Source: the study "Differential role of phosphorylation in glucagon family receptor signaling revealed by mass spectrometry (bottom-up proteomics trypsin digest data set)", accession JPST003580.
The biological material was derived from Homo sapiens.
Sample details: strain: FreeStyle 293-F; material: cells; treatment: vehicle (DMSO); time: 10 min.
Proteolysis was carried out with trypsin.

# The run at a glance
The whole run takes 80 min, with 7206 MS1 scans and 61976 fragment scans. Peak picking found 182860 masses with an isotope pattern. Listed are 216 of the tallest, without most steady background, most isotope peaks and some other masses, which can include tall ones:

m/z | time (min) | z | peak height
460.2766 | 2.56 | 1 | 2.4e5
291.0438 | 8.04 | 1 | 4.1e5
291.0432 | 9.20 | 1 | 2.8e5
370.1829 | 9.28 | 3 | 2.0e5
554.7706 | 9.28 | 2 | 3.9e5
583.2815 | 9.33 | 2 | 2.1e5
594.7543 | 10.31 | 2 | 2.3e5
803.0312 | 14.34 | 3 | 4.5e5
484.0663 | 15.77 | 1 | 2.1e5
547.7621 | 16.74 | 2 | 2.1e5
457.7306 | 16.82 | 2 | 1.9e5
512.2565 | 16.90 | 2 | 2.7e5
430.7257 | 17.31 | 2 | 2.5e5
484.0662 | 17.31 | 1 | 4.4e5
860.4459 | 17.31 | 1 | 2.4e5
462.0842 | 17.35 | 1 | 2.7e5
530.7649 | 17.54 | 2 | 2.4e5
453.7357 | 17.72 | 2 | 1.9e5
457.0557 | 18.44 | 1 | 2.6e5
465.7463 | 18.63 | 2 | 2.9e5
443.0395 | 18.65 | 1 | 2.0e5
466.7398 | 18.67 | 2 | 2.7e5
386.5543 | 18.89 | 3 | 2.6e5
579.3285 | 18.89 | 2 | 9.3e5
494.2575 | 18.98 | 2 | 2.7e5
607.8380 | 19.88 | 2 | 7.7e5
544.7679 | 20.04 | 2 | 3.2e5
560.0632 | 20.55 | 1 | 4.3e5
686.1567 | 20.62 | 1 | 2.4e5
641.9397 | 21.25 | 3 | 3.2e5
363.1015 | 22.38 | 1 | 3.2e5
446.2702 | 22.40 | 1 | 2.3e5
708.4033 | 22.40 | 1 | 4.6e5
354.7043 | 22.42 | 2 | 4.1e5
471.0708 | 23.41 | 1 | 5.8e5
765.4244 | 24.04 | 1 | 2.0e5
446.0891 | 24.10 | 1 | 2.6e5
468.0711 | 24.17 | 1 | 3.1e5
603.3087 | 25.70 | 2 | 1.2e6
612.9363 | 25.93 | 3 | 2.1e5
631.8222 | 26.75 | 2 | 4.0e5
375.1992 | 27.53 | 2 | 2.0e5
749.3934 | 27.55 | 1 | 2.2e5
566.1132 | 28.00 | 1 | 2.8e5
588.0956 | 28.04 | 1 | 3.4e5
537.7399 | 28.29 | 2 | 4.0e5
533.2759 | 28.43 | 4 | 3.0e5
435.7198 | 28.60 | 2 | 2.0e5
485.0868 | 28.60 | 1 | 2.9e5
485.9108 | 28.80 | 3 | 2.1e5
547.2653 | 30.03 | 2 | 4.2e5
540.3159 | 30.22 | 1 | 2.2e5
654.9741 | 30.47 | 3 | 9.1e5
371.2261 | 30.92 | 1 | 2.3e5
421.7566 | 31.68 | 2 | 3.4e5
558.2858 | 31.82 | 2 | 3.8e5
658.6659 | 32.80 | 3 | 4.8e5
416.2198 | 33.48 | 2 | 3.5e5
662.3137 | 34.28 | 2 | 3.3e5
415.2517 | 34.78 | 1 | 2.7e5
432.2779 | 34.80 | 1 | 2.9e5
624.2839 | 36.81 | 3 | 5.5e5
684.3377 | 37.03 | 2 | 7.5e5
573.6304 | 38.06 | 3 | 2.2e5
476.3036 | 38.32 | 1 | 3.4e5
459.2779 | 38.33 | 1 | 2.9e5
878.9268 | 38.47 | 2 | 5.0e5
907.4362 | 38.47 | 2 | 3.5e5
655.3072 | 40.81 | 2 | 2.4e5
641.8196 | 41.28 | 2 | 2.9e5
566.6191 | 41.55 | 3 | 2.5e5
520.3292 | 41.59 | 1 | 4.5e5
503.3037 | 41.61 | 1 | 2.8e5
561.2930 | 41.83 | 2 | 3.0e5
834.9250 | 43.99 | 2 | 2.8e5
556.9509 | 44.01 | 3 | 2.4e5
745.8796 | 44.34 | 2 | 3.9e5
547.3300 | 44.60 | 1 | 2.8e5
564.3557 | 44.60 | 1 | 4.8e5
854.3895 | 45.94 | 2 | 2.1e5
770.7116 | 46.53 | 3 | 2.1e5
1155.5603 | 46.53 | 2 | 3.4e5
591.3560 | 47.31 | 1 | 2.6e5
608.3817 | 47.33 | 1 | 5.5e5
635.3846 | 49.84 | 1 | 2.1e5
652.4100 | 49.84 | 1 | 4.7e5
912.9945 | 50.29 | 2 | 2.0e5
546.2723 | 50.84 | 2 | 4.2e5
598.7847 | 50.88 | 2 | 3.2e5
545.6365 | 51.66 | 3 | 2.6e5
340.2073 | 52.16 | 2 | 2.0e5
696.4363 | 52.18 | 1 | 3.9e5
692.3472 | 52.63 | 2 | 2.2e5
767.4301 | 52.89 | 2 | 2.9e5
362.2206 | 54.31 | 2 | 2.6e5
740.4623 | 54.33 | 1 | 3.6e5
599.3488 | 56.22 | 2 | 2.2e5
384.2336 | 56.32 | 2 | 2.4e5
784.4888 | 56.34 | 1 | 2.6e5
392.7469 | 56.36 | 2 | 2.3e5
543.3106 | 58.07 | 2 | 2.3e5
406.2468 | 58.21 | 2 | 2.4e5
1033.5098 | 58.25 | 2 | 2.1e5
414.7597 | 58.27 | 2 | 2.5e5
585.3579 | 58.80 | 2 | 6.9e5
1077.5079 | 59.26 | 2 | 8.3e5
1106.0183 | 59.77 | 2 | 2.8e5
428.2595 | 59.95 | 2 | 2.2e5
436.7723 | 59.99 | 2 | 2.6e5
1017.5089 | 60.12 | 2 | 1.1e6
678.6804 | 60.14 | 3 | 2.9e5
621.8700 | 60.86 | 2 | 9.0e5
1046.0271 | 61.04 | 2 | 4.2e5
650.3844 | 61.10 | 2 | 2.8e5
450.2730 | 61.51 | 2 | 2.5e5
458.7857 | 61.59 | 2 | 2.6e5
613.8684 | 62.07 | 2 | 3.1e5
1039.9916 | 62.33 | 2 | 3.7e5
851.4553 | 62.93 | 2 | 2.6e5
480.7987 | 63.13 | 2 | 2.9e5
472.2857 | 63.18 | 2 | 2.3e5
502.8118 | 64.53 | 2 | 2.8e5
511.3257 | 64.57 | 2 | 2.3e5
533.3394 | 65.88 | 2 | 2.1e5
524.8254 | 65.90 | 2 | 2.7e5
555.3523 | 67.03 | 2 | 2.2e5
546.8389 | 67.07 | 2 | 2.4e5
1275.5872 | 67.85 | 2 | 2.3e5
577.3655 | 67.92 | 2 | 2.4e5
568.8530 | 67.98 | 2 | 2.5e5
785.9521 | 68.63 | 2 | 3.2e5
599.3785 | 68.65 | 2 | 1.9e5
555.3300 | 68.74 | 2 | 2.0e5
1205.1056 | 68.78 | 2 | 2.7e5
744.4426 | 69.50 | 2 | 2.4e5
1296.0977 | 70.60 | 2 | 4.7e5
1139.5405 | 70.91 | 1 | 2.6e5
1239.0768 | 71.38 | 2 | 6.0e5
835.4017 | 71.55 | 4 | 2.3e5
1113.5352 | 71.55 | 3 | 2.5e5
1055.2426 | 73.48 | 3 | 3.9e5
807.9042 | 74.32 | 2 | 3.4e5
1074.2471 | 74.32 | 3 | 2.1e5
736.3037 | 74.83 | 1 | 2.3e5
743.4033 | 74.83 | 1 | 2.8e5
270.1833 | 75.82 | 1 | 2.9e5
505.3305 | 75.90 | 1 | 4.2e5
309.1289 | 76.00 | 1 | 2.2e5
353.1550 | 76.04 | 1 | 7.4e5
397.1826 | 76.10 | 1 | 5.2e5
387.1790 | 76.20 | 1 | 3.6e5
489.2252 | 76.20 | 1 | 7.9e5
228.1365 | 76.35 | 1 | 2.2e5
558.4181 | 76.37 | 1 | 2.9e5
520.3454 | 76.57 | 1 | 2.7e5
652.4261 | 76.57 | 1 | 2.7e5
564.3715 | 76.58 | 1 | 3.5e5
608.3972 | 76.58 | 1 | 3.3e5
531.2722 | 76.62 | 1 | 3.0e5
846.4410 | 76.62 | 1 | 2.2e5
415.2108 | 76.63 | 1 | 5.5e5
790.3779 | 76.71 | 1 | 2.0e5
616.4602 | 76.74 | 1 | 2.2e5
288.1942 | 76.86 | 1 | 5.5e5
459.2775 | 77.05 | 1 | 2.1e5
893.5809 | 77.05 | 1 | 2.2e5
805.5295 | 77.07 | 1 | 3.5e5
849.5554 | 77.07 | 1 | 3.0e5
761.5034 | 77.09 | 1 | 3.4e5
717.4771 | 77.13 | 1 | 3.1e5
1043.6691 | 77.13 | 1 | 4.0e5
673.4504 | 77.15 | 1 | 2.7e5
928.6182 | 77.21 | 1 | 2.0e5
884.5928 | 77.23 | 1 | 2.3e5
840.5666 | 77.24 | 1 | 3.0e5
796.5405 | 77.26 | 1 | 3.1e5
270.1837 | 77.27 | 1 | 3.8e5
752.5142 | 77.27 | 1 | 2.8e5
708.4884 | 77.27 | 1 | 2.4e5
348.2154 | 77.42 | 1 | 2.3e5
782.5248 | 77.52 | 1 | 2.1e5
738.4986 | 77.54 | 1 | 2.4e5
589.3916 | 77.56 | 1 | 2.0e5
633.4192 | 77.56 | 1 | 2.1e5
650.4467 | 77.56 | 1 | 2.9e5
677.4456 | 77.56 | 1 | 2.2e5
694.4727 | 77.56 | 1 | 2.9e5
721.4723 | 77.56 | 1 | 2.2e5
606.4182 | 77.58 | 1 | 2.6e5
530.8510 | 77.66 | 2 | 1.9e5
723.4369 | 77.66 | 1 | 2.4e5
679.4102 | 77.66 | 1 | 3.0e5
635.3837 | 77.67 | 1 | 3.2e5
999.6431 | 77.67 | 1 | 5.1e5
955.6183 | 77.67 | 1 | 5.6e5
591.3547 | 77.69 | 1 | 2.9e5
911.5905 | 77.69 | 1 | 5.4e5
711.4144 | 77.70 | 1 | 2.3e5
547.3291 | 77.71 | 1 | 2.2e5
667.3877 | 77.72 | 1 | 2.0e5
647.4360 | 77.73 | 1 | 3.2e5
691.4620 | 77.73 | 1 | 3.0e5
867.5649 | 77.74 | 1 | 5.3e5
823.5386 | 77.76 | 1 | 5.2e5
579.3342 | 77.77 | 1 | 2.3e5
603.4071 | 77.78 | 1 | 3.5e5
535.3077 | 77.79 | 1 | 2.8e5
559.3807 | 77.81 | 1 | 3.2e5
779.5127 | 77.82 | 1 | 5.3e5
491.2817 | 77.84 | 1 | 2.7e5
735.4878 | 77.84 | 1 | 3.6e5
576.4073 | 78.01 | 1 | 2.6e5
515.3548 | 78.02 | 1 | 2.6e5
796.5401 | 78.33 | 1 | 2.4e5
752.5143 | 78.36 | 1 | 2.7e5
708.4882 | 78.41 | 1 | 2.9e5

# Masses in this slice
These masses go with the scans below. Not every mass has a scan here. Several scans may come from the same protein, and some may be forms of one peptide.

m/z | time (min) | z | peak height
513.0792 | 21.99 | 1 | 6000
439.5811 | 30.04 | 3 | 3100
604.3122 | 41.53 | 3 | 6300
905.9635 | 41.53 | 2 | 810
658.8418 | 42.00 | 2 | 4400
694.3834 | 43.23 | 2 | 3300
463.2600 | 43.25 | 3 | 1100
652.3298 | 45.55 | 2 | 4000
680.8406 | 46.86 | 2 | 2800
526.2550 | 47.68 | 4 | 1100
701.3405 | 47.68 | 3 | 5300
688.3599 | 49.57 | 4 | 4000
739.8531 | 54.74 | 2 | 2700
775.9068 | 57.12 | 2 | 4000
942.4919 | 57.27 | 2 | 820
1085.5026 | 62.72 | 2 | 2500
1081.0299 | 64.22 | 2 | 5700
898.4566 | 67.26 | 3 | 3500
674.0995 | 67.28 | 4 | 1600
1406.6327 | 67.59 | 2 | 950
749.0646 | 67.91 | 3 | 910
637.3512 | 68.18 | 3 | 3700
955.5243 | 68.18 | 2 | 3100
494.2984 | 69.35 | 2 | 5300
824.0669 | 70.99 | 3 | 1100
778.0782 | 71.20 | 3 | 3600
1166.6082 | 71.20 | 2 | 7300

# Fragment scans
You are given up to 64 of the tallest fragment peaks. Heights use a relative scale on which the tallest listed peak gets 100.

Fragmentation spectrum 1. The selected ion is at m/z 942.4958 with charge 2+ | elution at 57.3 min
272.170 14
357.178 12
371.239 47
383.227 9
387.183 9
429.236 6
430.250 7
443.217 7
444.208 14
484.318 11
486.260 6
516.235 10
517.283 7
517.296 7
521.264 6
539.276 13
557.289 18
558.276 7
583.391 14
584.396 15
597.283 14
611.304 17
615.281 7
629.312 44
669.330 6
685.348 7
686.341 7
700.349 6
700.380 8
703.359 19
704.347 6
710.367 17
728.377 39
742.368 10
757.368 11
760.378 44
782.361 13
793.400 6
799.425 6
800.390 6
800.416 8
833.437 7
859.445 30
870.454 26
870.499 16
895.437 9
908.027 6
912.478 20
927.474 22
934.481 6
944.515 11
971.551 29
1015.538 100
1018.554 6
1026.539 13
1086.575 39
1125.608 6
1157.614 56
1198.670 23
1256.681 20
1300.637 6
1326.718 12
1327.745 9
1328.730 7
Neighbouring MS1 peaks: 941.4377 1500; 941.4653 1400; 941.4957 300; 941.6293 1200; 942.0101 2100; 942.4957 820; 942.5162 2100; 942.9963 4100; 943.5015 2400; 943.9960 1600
Fragment annotation: {"y2": 272.170, "int(NEL)": 357.178, "y3": 371.239, "int(SAEV)": 387.183, "b4": 444.208, "y4": 484.318, "b5-18": 539.276, "b5": 557.289, "y5": 583.391, "y5 iso1": 584.396, "b6": 685.348, "b7-17": 782.361, "y15-17^2": 833.437, "y8": 870.499, "b8-17": 895.437, "b8": 912.478, "y9": 971.551, "y11": 1198.670, "b12": 1300.637, "y12": 1326.718}
Suggested sequence: TVNELQNLTSAEVIVPR isolated at M+1 (probable)

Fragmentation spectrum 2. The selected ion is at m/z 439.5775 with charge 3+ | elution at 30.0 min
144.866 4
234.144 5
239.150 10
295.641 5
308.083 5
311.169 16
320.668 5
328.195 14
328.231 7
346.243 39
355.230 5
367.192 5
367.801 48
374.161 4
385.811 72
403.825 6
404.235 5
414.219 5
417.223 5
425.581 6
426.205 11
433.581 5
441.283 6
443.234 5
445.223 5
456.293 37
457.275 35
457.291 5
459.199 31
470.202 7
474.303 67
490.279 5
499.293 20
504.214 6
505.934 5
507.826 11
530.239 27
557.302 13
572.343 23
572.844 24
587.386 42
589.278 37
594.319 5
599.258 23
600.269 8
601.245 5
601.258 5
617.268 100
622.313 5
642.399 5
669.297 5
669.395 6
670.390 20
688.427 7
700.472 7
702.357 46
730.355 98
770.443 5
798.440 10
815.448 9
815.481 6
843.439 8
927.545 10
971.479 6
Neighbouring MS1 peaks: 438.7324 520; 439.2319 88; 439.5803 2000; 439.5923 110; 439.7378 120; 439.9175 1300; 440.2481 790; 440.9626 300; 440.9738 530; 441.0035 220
Fragment annotation: {"int(QKA)": 328.195, "y3-18": 328.231, "y3": 346.243, "int(LIQ)": 355.230, "precursor-18^3": 433.581, "int(IQKA)": 441.283, "y4-18": 456.293, "y4-17": 457.275, "b3": 459.199, "y4": 474.303, "y9^2": 507.826, "b4": 530.239, "y10^2": 572.343, "y10^2 iso1": 572.844, "y5": 587.386, "a5": 589.278, "b5-18": 599.258, "b5": 617.268, "y6": 700.472, "a6": 702.357, "b6": 730.355, "a7": 815.448, "b7": 843.439}
Suggested sequence: (ac)-MERASLIQKAK (probable)

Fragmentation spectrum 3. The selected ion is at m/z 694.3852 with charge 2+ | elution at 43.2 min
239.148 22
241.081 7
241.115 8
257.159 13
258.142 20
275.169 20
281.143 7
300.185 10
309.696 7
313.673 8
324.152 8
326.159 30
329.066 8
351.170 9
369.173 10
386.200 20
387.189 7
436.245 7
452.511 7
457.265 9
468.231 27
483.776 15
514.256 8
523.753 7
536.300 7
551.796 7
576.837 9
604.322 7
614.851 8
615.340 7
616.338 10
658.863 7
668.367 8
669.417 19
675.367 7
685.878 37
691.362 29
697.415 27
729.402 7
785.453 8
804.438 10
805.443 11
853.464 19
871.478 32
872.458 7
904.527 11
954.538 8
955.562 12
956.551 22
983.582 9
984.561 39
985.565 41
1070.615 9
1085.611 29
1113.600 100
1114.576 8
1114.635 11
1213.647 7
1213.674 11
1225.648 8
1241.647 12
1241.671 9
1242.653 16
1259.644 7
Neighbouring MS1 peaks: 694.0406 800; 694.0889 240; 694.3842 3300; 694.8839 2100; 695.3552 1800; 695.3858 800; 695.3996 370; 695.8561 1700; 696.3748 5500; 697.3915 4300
Fragment annotation: {"y2-18": 257.159, "y2-17": 258.142, "y2": 275.169, "y3-18": 386.200, "y3-17": 387.189, "b8^2": 436.245, "b4-17": 468.231, "b9-18^2": 483.776, "y5": 604.322, "y11^2": 658.863, "a6": 669.417, "precursor-17^2": 685.878, "y6": 691.362, "b6": 697.415, "y7": 804.438, "b8-18": 853.464, "b8": 871.478, "b9": 984.561, "b9 iso1": 985.565, "a10": 1085.611, "b10": 1113.600, "a11": 1213.674, "b11": 1241.671}
Suggested sequence: AAWRVLSSIEQK (secure)

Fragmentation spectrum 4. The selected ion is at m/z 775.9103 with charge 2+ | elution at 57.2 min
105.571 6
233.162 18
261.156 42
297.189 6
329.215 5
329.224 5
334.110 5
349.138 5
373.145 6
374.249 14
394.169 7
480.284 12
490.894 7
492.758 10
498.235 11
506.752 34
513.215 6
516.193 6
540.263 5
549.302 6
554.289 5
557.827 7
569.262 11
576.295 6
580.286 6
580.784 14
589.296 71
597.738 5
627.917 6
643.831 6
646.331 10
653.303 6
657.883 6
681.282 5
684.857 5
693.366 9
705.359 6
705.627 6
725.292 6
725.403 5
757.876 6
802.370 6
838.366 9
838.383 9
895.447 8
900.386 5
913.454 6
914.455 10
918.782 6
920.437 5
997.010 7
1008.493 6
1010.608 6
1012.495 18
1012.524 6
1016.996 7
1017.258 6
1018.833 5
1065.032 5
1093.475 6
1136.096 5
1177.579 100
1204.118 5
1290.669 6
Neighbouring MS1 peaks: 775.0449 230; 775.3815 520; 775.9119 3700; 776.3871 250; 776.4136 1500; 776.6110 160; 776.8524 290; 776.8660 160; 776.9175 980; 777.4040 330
Fragment annotation: {"a2": 233.162, "b2": 261.156, "b3": 374.249, "y4": 480.284, "int(PNASQA)": 569.262, "y11-18^2": 580.286, "y11-17^2": 580.784, "y11^2": 589.296, "b12^2": 643.831, "b13-17^2": 684.857, "b13^2": 693.366, "b7-18": 725.403, "y8": 895.447, "y11": 1177.579, "y12": 1290.669}
Suggested sequence: FLIPNASQAESKVF (favoured)

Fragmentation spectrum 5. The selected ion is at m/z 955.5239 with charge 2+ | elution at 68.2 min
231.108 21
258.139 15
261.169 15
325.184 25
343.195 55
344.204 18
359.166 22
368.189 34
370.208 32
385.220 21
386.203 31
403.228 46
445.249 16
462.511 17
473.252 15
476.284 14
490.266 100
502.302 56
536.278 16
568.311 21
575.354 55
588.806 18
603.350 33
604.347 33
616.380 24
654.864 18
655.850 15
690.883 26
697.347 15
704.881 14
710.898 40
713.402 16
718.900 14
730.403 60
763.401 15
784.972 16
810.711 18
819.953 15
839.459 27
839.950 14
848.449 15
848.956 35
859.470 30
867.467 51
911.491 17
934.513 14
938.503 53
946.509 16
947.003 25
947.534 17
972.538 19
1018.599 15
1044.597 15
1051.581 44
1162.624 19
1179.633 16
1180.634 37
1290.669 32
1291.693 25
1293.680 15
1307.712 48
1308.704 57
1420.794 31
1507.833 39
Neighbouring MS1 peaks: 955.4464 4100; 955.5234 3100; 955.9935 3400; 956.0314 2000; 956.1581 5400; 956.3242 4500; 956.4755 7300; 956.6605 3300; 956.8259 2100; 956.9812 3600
Fragment annotation: {"b3-18": 325.184, "b3": 343.195, "int(IQQ)": 370.208, "y3-18": 385.220, "y3-17": 386.203, "y3": 403.228, "b4": 490.266, "y4": 502.302, "a5": 575.354, "b5": 603.350, "b12^2": 704.881, "y12^2": 710.898, "b6-18": 713.402, "y6": 730.403, "y14-18^2": 839.459, "y14-17^2": 839.950, "y14^2": 848.449, "b7": 859.470, "y7": 867.467, "y8": 938.503, "precursor-18^2": 946.509, "precursor-17^2": 947.003, "b8": 972.538, "y9": 1051.581, "b10-18": 1162.624, "y10": 1179.633, "b10": 1180.634, "y11-17": 1290.669, "y11": 1307.712, "y12": 1420.794, "b13": 1507.833}
Suggested sequence: TLQFIQQLAHDLVQQK (secure)

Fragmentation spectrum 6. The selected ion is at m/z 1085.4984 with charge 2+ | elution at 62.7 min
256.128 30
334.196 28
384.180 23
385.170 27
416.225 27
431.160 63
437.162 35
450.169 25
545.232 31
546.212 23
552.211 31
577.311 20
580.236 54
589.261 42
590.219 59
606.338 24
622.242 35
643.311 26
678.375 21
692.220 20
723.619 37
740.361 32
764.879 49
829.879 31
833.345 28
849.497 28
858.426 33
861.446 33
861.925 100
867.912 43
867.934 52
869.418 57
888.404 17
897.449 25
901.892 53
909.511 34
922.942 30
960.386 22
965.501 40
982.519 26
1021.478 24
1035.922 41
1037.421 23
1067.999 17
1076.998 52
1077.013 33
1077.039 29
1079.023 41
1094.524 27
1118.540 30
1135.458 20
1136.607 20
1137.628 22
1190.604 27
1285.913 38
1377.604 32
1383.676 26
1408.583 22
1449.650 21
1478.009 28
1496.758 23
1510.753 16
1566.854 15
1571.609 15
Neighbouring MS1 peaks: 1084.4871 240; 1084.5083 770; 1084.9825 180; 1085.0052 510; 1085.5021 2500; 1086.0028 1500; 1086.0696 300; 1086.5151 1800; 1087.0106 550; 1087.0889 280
Fragment annotation: no ion series assigned
Suggested sequence: unidentified

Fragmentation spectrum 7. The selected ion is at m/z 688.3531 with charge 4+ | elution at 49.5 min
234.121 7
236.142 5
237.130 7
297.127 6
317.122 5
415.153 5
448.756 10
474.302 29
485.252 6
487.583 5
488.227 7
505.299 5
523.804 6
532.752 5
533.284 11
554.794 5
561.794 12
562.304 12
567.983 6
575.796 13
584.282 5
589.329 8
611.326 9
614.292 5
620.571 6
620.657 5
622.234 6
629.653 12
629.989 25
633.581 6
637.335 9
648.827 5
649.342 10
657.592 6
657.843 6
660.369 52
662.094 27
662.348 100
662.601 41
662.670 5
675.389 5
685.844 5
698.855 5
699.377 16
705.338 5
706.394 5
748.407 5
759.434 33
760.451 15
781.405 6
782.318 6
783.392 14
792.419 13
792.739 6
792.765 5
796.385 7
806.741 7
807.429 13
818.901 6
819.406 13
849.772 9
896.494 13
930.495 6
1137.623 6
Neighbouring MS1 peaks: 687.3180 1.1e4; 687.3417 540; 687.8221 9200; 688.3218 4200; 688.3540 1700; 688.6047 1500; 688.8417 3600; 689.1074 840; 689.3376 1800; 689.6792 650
Fragment annotation: no ion series assigned
Suggested sequence: no peptide assigned

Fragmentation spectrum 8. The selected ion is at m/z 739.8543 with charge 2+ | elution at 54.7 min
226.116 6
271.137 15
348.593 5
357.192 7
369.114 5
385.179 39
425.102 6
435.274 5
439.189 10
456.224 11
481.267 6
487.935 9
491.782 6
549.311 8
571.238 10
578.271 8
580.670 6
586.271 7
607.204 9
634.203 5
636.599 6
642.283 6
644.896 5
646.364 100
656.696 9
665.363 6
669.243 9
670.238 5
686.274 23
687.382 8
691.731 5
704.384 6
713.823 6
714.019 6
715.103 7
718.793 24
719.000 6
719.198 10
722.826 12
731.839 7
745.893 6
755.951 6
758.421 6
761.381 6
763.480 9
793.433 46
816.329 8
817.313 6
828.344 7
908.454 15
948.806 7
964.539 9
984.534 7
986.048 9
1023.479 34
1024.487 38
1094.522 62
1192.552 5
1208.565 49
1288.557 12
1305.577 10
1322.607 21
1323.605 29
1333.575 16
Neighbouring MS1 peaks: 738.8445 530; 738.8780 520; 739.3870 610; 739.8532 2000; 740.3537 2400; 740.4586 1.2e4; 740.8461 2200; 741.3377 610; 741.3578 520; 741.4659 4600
Fragment annotation: {"b2": 271.137, "a3": 357.192, "b3": 385.179, "y3": 435.274, "b4-17": 439.189, "b4": 456.224, "y4": 549.311, "b5": 571.238, "y5": 646.364, "b6-17": 669.243, "b6": 686.274, "y6": 793.433, "b7-17": 816.329, "y7": 908.454, "y8": 1023.479, "y8 iso1": 1024.487, "y9": 1094.522, "y10": 1208.565, "y11-17": 1305.577, "y11": 1322.607, "y11 iso1": 1323.605}
Suggested sequence: (cam)-VNNADDFPNLFR (probable)

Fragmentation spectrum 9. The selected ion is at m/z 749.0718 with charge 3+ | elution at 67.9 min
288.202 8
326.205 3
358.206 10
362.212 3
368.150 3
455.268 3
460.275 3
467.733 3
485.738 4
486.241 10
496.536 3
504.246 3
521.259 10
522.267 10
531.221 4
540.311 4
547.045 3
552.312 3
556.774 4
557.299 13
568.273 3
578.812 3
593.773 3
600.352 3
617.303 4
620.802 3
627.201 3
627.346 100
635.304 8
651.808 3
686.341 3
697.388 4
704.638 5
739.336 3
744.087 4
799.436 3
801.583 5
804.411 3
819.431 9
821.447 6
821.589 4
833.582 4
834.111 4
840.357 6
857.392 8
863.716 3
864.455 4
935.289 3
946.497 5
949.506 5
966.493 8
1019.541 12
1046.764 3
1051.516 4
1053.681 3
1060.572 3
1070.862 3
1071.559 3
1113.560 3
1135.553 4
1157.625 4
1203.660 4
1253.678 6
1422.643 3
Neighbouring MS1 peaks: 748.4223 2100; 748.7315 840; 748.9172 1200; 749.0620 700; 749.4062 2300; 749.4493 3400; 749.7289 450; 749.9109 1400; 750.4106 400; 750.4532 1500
Fragment annotation: {"y3": 358.206, "y4-17": 504.246, "y4": 521.259, "y4 iso1": 522.267, "y5": 635.304, "y7": 819.431, "b8-17": 840.357, "b8": 857.392, "y9": 1019.541, "y11": 1203.660}
Suggested sequence: C(cam)AAQALQNIAAISLAINYPNK isolated at M+1 (probable)

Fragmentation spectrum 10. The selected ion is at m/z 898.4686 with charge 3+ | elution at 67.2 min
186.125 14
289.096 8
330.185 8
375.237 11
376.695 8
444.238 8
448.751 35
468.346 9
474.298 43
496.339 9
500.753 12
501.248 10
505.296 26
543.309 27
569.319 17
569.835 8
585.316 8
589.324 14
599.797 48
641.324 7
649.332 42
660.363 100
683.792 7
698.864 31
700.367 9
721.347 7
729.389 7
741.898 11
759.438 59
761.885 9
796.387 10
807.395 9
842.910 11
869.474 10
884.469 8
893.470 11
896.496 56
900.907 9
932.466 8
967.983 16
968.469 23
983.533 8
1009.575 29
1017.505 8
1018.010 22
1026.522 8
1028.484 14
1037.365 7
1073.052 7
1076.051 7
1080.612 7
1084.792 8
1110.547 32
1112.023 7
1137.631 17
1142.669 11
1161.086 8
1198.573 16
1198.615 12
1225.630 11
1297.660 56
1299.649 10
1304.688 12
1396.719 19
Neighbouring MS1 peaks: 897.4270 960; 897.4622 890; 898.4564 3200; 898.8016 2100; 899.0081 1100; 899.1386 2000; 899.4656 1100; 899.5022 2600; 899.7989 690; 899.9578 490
Fragment annotation: {"int(C(cam)GA)": 289.096, "y3": 375.237, "y8^2": 448.751, "y4": 474.298, "y9^2": 505.296, "y11^2": 569.319, "y5": 589.324, "b11^2": 599.797, "b12^2": 649.332, "y6": 660.363, "b13^2": 698.864, "y7": 759.438, "b7": 796.387, "b15^2": 807.395, "b16^2": 842.910, "y8": 896.496, "b18^2": 967.983, "y9": 1009.575, "b19^2": 1017.505, "b9": 1028.484, "y10": 1080.612, "b21^2": 1110.547, "y11": 1137.631, "b11": 1198.573, "b12": 1297.660, "b13": 1396.719}
Suggested sequence: VQAERPDTMLGVVC(cam)GALHVADVSLR (secure)

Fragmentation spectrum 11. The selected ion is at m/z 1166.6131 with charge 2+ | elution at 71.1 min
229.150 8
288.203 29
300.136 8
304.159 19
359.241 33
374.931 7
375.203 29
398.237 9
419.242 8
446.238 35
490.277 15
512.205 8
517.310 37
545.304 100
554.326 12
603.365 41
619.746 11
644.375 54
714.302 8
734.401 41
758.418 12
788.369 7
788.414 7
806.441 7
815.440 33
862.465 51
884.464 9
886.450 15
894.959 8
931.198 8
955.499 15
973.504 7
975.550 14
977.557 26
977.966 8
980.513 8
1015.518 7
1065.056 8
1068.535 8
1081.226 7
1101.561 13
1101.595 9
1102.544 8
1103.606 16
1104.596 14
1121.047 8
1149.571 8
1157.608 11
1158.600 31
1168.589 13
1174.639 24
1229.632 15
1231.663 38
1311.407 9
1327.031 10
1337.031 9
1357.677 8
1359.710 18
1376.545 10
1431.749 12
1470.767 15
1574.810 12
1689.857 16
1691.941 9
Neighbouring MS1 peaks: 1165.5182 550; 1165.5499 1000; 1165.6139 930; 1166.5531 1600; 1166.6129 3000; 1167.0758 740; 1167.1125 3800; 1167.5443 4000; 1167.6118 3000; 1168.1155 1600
Fragment annotation: {"y2": 288.203, "y3": 359.241, "b4": 375.203, "b5": 446.238, "y4": 490.277, "a6": 517.310, "b6": 545.304, "y5": 603.365, "b7": 644.375, "y6": 734.401, "b8": 758.418, "y7-17": 788.414, "b9": 815.440, "y8": 862.465, "b10-18": 884.464, "b11-18": 955.499, "b11": 973.504, "y9": 975.550, "b12": 1101.561, "y10": 1103.606, "precursor-18^2": 1157.608, "b13": 1158.600, "y11": 1174.639, "b14": 1229.632, "y12": 1231.663, "b15": 1357.677, "y13": 1359.710, "b16": 1470.767, "y16": 1574.810}
Suggested sequence: GFVAAVVNGSAQGAQIGAMLMAIR (secure)

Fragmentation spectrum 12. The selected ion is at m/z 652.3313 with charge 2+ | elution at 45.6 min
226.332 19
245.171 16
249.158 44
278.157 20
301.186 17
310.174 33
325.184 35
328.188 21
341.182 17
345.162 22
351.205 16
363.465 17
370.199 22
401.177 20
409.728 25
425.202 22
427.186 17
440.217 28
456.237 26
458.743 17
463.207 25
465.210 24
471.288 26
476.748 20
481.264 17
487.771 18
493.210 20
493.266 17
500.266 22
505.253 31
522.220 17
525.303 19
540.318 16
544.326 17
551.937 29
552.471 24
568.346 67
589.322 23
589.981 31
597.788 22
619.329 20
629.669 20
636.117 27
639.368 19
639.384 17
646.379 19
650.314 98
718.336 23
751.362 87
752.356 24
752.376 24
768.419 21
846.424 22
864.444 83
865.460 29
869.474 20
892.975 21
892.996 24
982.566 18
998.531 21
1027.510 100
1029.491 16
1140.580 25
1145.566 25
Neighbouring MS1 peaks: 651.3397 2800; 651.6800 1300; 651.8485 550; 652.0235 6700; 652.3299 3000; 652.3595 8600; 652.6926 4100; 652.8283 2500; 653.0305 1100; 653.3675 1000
Fragment annotation: {"a2": 249.158, "y2": 310.174, "y3": 425.202, "b3": 440.217, "y8-18^2": 505.253, "y5": 650.314, "y6": 751.362, "y7-18": 846.424, "y7": 864.444, "y8": 1027.510, "y9": 1140.580}
Suggested sequence: YLYLTPQDYK (secure)
Probable second peptide in the scan: VAPEEHPVLLTEAPLNPK, 3+, precursor 652.02. Ions: y4 471.288, y5 568.346, y6 639.384, y7 768.419, y8 869.474

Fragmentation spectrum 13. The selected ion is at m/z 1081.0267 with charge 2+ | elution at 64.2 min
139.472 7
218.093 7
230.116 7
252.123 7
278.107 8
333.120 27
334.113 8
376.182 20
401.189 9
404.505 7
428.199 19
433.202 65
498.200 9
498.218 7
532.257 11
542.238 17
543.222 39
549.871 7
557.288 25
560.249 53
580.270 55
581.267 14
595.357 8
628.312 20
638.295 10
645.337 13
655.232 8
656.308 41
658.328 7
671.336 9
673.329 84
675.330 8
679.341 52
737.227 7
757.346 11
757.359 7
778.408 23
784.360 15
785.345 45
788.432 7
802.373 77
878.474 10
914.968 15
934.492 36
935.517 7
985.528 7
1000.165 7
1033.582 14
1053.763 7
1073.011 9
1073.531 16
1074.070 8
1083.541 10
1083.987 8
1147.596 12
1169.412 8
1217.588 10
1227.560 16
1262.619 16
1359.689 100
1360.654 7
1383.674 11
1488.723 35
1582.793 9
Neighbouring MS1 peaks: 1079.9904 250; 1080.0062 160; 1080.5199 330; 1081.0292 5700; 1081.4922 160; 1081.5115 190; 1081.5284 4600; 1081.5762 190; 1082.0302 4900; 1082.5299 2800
Fragment annotation: {"a2": 218.093, "b3": 333.120, "y3": 376.182, "b4-18": 428.199, "y4": 433.202, "b5-18": 542.238, "b5-17": 543.222, "b5": 560.249, "y5": 580.270, "a6": 645.337, "b6-17": 656.308, "y13-18^2": 671.336, "b6": 673.329, "y6": 679.341, "y7": 778.408, "b7-18": 784.360, "b7-17": 785.345, "b7": 802.373, "y17^2": 914.968, "y9": 934.492, "y10": 1033.582, "y11": 1147.596, "b11": 1227.560, "y12": 1262.619, "y13": 1359.689, "b13": 1383.674, "y14": 1488.723}
Suggested sequence: GM(cam)SLNLEPDNVGVVVFGNDK (outside chance) or (cam)-GMSLNLEPDNVGVVVFGNDK (outside chance)
Too few site-determining ions to place the modification firmly.

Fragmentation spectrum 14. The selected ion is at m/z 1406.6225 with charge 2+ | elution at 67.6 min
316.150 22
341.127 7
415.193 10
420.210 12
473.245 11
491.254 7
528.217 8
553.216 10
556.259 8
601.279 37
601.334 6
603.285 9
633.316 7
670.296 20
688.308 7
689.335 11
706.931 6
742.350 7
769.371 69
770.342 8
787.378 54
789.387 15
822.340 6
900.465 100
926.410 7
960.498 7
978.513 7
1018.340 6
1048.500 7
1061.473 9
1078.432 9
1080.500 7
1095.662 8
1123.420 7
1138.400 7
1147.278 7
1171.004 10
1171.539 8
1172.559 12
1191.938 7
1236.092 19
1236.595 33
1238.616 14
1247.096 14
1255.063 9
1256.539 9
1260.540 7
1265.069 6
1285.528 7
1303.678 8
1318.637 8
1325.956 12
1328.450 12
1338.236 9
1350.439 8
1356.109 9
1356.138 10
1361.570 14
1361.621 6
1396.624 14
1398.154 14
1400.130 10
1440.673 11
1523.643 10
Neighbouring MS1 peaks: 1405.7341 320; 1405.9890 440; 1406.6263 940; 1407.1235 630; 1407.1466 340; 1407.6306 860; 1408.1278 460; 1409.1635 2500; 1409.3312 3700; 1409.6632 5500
Fragment annotation: {"y3-17": 316.150, "y4": 420.210, "y5": 491.254, "b5": 601.279, "b6-18": 670.296, "b6": 688.308, "b7-18": 769.371, "b7": 787.378, "b8": 900.465, "y8": 926.410, "y20^2": 1171.004, "y22-18^2": 1255.063, "y13": 1523.643}
Suggested sequence: (cam)-LDSVESVLPYEYTAFDFC(cam)QASEGK (outside chance)

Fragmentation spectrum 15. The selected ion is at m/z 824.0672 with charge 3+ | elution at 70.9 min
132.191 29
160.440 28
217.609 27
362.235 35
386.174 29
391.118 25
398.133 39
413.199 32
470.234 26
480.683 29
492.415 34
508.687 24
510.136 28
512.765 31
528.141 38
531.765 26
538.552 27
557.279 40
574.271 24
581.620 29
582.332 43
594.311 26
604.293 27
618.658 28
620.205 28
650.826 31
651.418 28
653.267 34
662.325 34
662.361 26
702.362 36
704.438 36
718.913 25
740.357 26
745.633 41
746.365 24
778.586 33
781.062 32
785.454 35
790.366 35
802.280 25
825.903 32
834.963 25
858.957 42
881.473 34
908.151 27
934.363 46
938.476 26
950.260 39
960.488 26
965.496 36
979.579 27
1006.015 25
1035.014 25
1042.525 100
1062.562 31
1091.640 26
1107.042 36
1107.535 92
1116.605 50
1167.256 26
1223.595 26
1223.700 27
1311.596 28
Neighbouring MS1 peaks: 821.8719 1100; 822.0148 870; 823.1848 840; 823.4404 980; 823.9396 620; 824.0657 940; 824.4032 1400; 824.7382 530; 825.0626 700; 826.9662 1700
Fragment annotation: {"y3": 362.235, "y11^2": 662.361, "y12^2": 718.913, "b7": 802.280, "y14^2": 834.963, "y18^2": 1042.525, "y9": 1091.640, "y19^2": 1107.042, "y19^2 iso1": 1107.535}
Suggested sequence: EQEGNDEMTLTMQFLLDISKK (probable)

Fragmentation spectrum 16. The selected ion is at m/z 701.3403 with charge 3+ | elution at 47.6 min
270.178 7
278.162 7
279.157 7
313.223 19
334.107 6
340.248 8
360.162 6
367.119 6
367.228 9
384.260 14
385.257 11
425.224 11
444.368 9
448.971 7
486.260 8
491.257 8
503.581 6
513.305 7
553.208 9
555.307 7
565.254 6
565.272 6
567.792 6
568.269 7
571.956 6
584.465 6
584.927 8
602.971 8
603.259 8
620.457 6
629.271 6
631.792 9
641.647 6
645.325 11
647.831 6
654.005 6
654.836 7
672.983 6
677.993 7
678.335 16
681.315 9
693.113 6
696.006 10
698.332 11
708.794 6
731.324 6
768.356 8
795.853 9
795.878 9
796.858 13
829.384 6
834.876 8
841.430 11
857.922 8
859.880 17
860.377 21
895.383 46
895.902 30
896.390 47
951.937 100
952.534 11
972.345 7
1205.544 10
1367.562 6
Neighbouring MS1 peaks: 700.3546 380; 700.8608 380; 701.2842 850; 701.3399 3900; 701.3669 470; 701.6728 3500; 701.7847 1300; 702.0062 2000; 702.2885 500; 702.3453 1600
Fragment annotation: {"b3": 313.223, "b4-17": 367.228, "b4": 384.260, "y3": 425.224, "b5": 513.305, "b11^2": 645.325, "y6-17": 681.315, "y6": 698.332, "y12^2": 731.324, "b13^2": 768.356, "b8": 841.430, "y14^2": 859.880, "y14^2 iso1": 860.377, "y15^2": 895.383, "y16^2": 951.937}
Suggested sequence: AKLAEQAERYEDMAAFMK (secure)

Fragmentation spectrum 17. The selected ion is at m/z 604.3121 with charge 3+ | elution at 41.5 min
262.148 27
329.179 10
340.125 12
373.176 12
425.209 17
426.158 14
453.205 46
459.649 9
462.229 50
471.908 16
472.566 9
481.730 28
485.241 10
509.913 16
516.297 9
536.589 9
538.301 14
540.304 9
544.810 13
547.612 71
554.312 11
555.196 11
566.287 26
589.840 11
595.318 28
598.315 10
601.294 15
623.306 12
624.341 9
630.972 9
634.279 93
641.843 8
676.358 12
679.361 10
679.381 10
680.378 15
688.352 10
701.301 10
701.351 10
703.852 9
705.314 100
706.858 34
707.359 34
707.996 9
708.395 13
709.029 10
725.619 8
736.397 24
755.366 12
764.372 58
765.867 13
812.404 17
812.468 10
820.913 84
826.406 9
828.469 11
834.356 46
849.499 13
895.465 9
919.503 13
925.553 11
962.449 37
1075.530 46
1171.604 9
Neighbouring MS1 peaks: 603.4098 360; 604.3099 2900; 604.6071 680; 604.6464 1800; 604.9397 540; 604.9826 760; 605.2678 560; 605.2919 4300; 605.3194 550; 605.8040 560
Fragment annotation: {"y2": 262.148, "int(KEA)": 329.179, "int(DSH)": 340.125, "int(LDSH)": 453.205, "y4": 462.229, "y9^2": 481.730, "y14^3": 509.913, "b10-18^2": 544.810, "y15^3": 547.612, "precursor-18^3": 598.315, "y6": 634.279, "y7": 705.314, "y13^2": 706.858, "y13^2 iso1": 707.359, "b7": 736.397, "y14-18^2": 755.366, "y14^2": 764.372, "y15-17^2": 812.404, "y15^2": 820.913, "y8": 834.356, "y9": 962.449, "y10": 1075.530}
Suggested sequence: GLLDSHLIKEAGDAESR (secure)

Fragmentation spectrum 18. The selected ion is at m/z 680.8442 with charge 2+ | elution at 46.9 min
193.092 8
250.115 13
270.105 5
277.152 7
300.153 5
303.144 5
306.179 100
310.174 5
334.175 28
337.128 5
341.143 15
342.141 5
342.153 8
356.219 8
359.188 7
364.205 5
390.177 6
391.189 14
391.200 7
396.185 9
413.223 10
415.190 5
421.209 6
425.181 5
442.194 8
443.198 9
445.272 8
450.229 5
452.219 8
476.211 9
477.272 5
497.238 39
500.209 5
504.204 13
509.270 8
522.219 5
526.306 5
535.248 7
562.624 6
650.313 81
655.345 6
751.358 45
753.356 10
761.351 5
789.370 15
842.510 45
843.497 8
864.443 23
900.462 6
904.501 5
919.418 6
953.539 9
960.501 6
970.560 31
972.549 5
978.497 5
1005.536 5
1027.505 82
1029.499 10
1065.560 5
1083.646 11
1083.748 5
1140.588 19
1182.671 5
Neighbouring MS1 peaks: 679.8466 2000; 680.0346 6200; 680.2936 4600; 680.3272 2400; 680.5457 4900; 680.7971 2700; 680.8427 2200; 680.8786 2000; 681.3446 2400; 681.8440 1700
Relative to scan 12, the neutral mass is about 57.03 Da heavier. Shared peaks include scan 12's y2, y5, y6, y7, y8 and y9. Shifted by that mass: that scan's b3 to 497.238.
Fragment annotation: {"int(LY)": 277.152, "a2": 306.179, "y2": 310.174, "b2": 334.175, "int(PQD)": 341.143, "int(TPQD)": 442.194, "b3": 497.238, "int(PQDY)": 504.204, "y4-18": 535.248, "y5": 650.313, "y6": 751.358, "y7": 864.443, "y8": 1027.505, "y9": 1140.588}
Suggested sequence: (cam)-YLYLTPQDYK (probable)

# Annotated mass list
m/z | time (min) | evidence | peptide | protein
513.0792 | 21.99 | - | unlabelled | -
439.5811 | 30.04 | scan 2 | (ac)-MERASLIQKAK | SFN
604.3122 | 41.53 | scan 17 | GLLDSHLIKEAGDAESR | SFN
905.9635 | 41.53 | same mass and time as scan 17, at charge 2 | GLLDSHLIKEAGDAESR | SFN
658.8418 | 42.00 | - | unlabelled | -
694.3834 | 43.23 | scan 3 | AAWRVLSSIEQK | SFN
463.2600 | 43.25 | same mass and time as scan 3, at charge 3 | AAWRVLSSIEQK | SFN
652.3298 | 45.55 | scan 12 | YLYLTPQDYK | ACACA
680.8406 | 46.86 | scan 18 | (cam)-YLYLTPQDYK | ACACA
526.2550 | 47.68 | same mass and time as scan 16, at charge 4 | AKLAEQAERYEDMAAFMK | SFN
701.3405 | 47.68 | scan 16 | AKLAEQAERYEDMAAFMK | SFN
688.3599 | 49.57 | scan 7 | unlabelled | -
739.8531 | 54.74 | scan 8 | (cam)-VNNADDFPNLFR | ACACA
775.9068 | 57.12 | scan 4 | FLIPNASQAESKVF (uncertain) | YWHAZ, if the peptide is right
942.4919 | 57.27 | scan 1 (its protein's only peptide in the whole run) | TVNELQNLTSAEVIVPR isolated at M+1 | IGF2BP2 (rests on one peptide)
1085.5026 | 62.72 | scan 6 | unlabelled | -
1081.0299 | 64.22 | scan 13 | GM(cam)SLNLEPDNVGVVVFGNDK (only a guess) | ATP5F1A, if the peptide is right
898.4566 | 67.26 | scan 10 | VQAERPDTMLGVVC(cam)GALHVADVSLR | ACACA
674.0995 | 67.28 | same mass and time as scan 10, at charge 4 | VQAERPDTMLGVVC(cam)GALHVADVSLR | ACACA
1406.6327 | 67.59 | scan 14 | (cam)-LDSVESVLPYEYTAFDFC(cam)QASEGK (only a guess) | TM9SF2, if the peptide is right
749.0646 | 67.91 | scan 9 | C(cam)AAQALQNIAAISLAINYPNK isolated at M+1 | ZZEF1
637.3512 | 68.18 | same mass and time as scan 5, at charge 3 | TLQFIQQLAHDLVQQK | ZZEF1
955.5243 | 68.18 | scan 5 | TLQFIQQLAHDLVQQK | ZZEF1
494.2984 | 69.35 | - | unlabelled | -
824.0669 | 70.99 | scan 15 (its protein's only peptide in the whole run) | EQEGNDEMTLTMQFLLDISKK | NLRP10 (rests on one peptide)
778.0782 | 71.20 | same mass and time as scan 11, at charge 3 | GFVAAVVNGSAQGAQIGAMLMAIR | TYMP
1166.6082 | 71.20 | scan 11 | GFVAAVVNGSAQGAQIGAMLMAIR | TYMP

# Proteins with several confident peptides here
- Scans 2, 3, 16 and 17: 4 peptides of 14-3-3 protein sigma (SFN, P31947). These scans cover residues 1-27, 57-68 and 101-117 of its 248 residues.
- Scans 5 and 9: 2 peptides of Zinc finger ZZ-type and EF-hand domain-containing protein 1 (ZZEF1, O43149). These scans cover residues 736-751 and 2932-2952 of its 2961 residues.
- Scans 8, 10, 12 and 18: 3 peptides of Acetyl-CoA carboxylase 1 (ACACA, Q13085). These scans cover residues 324-335, 621-645 and 1750-1759 of its 2346 residues.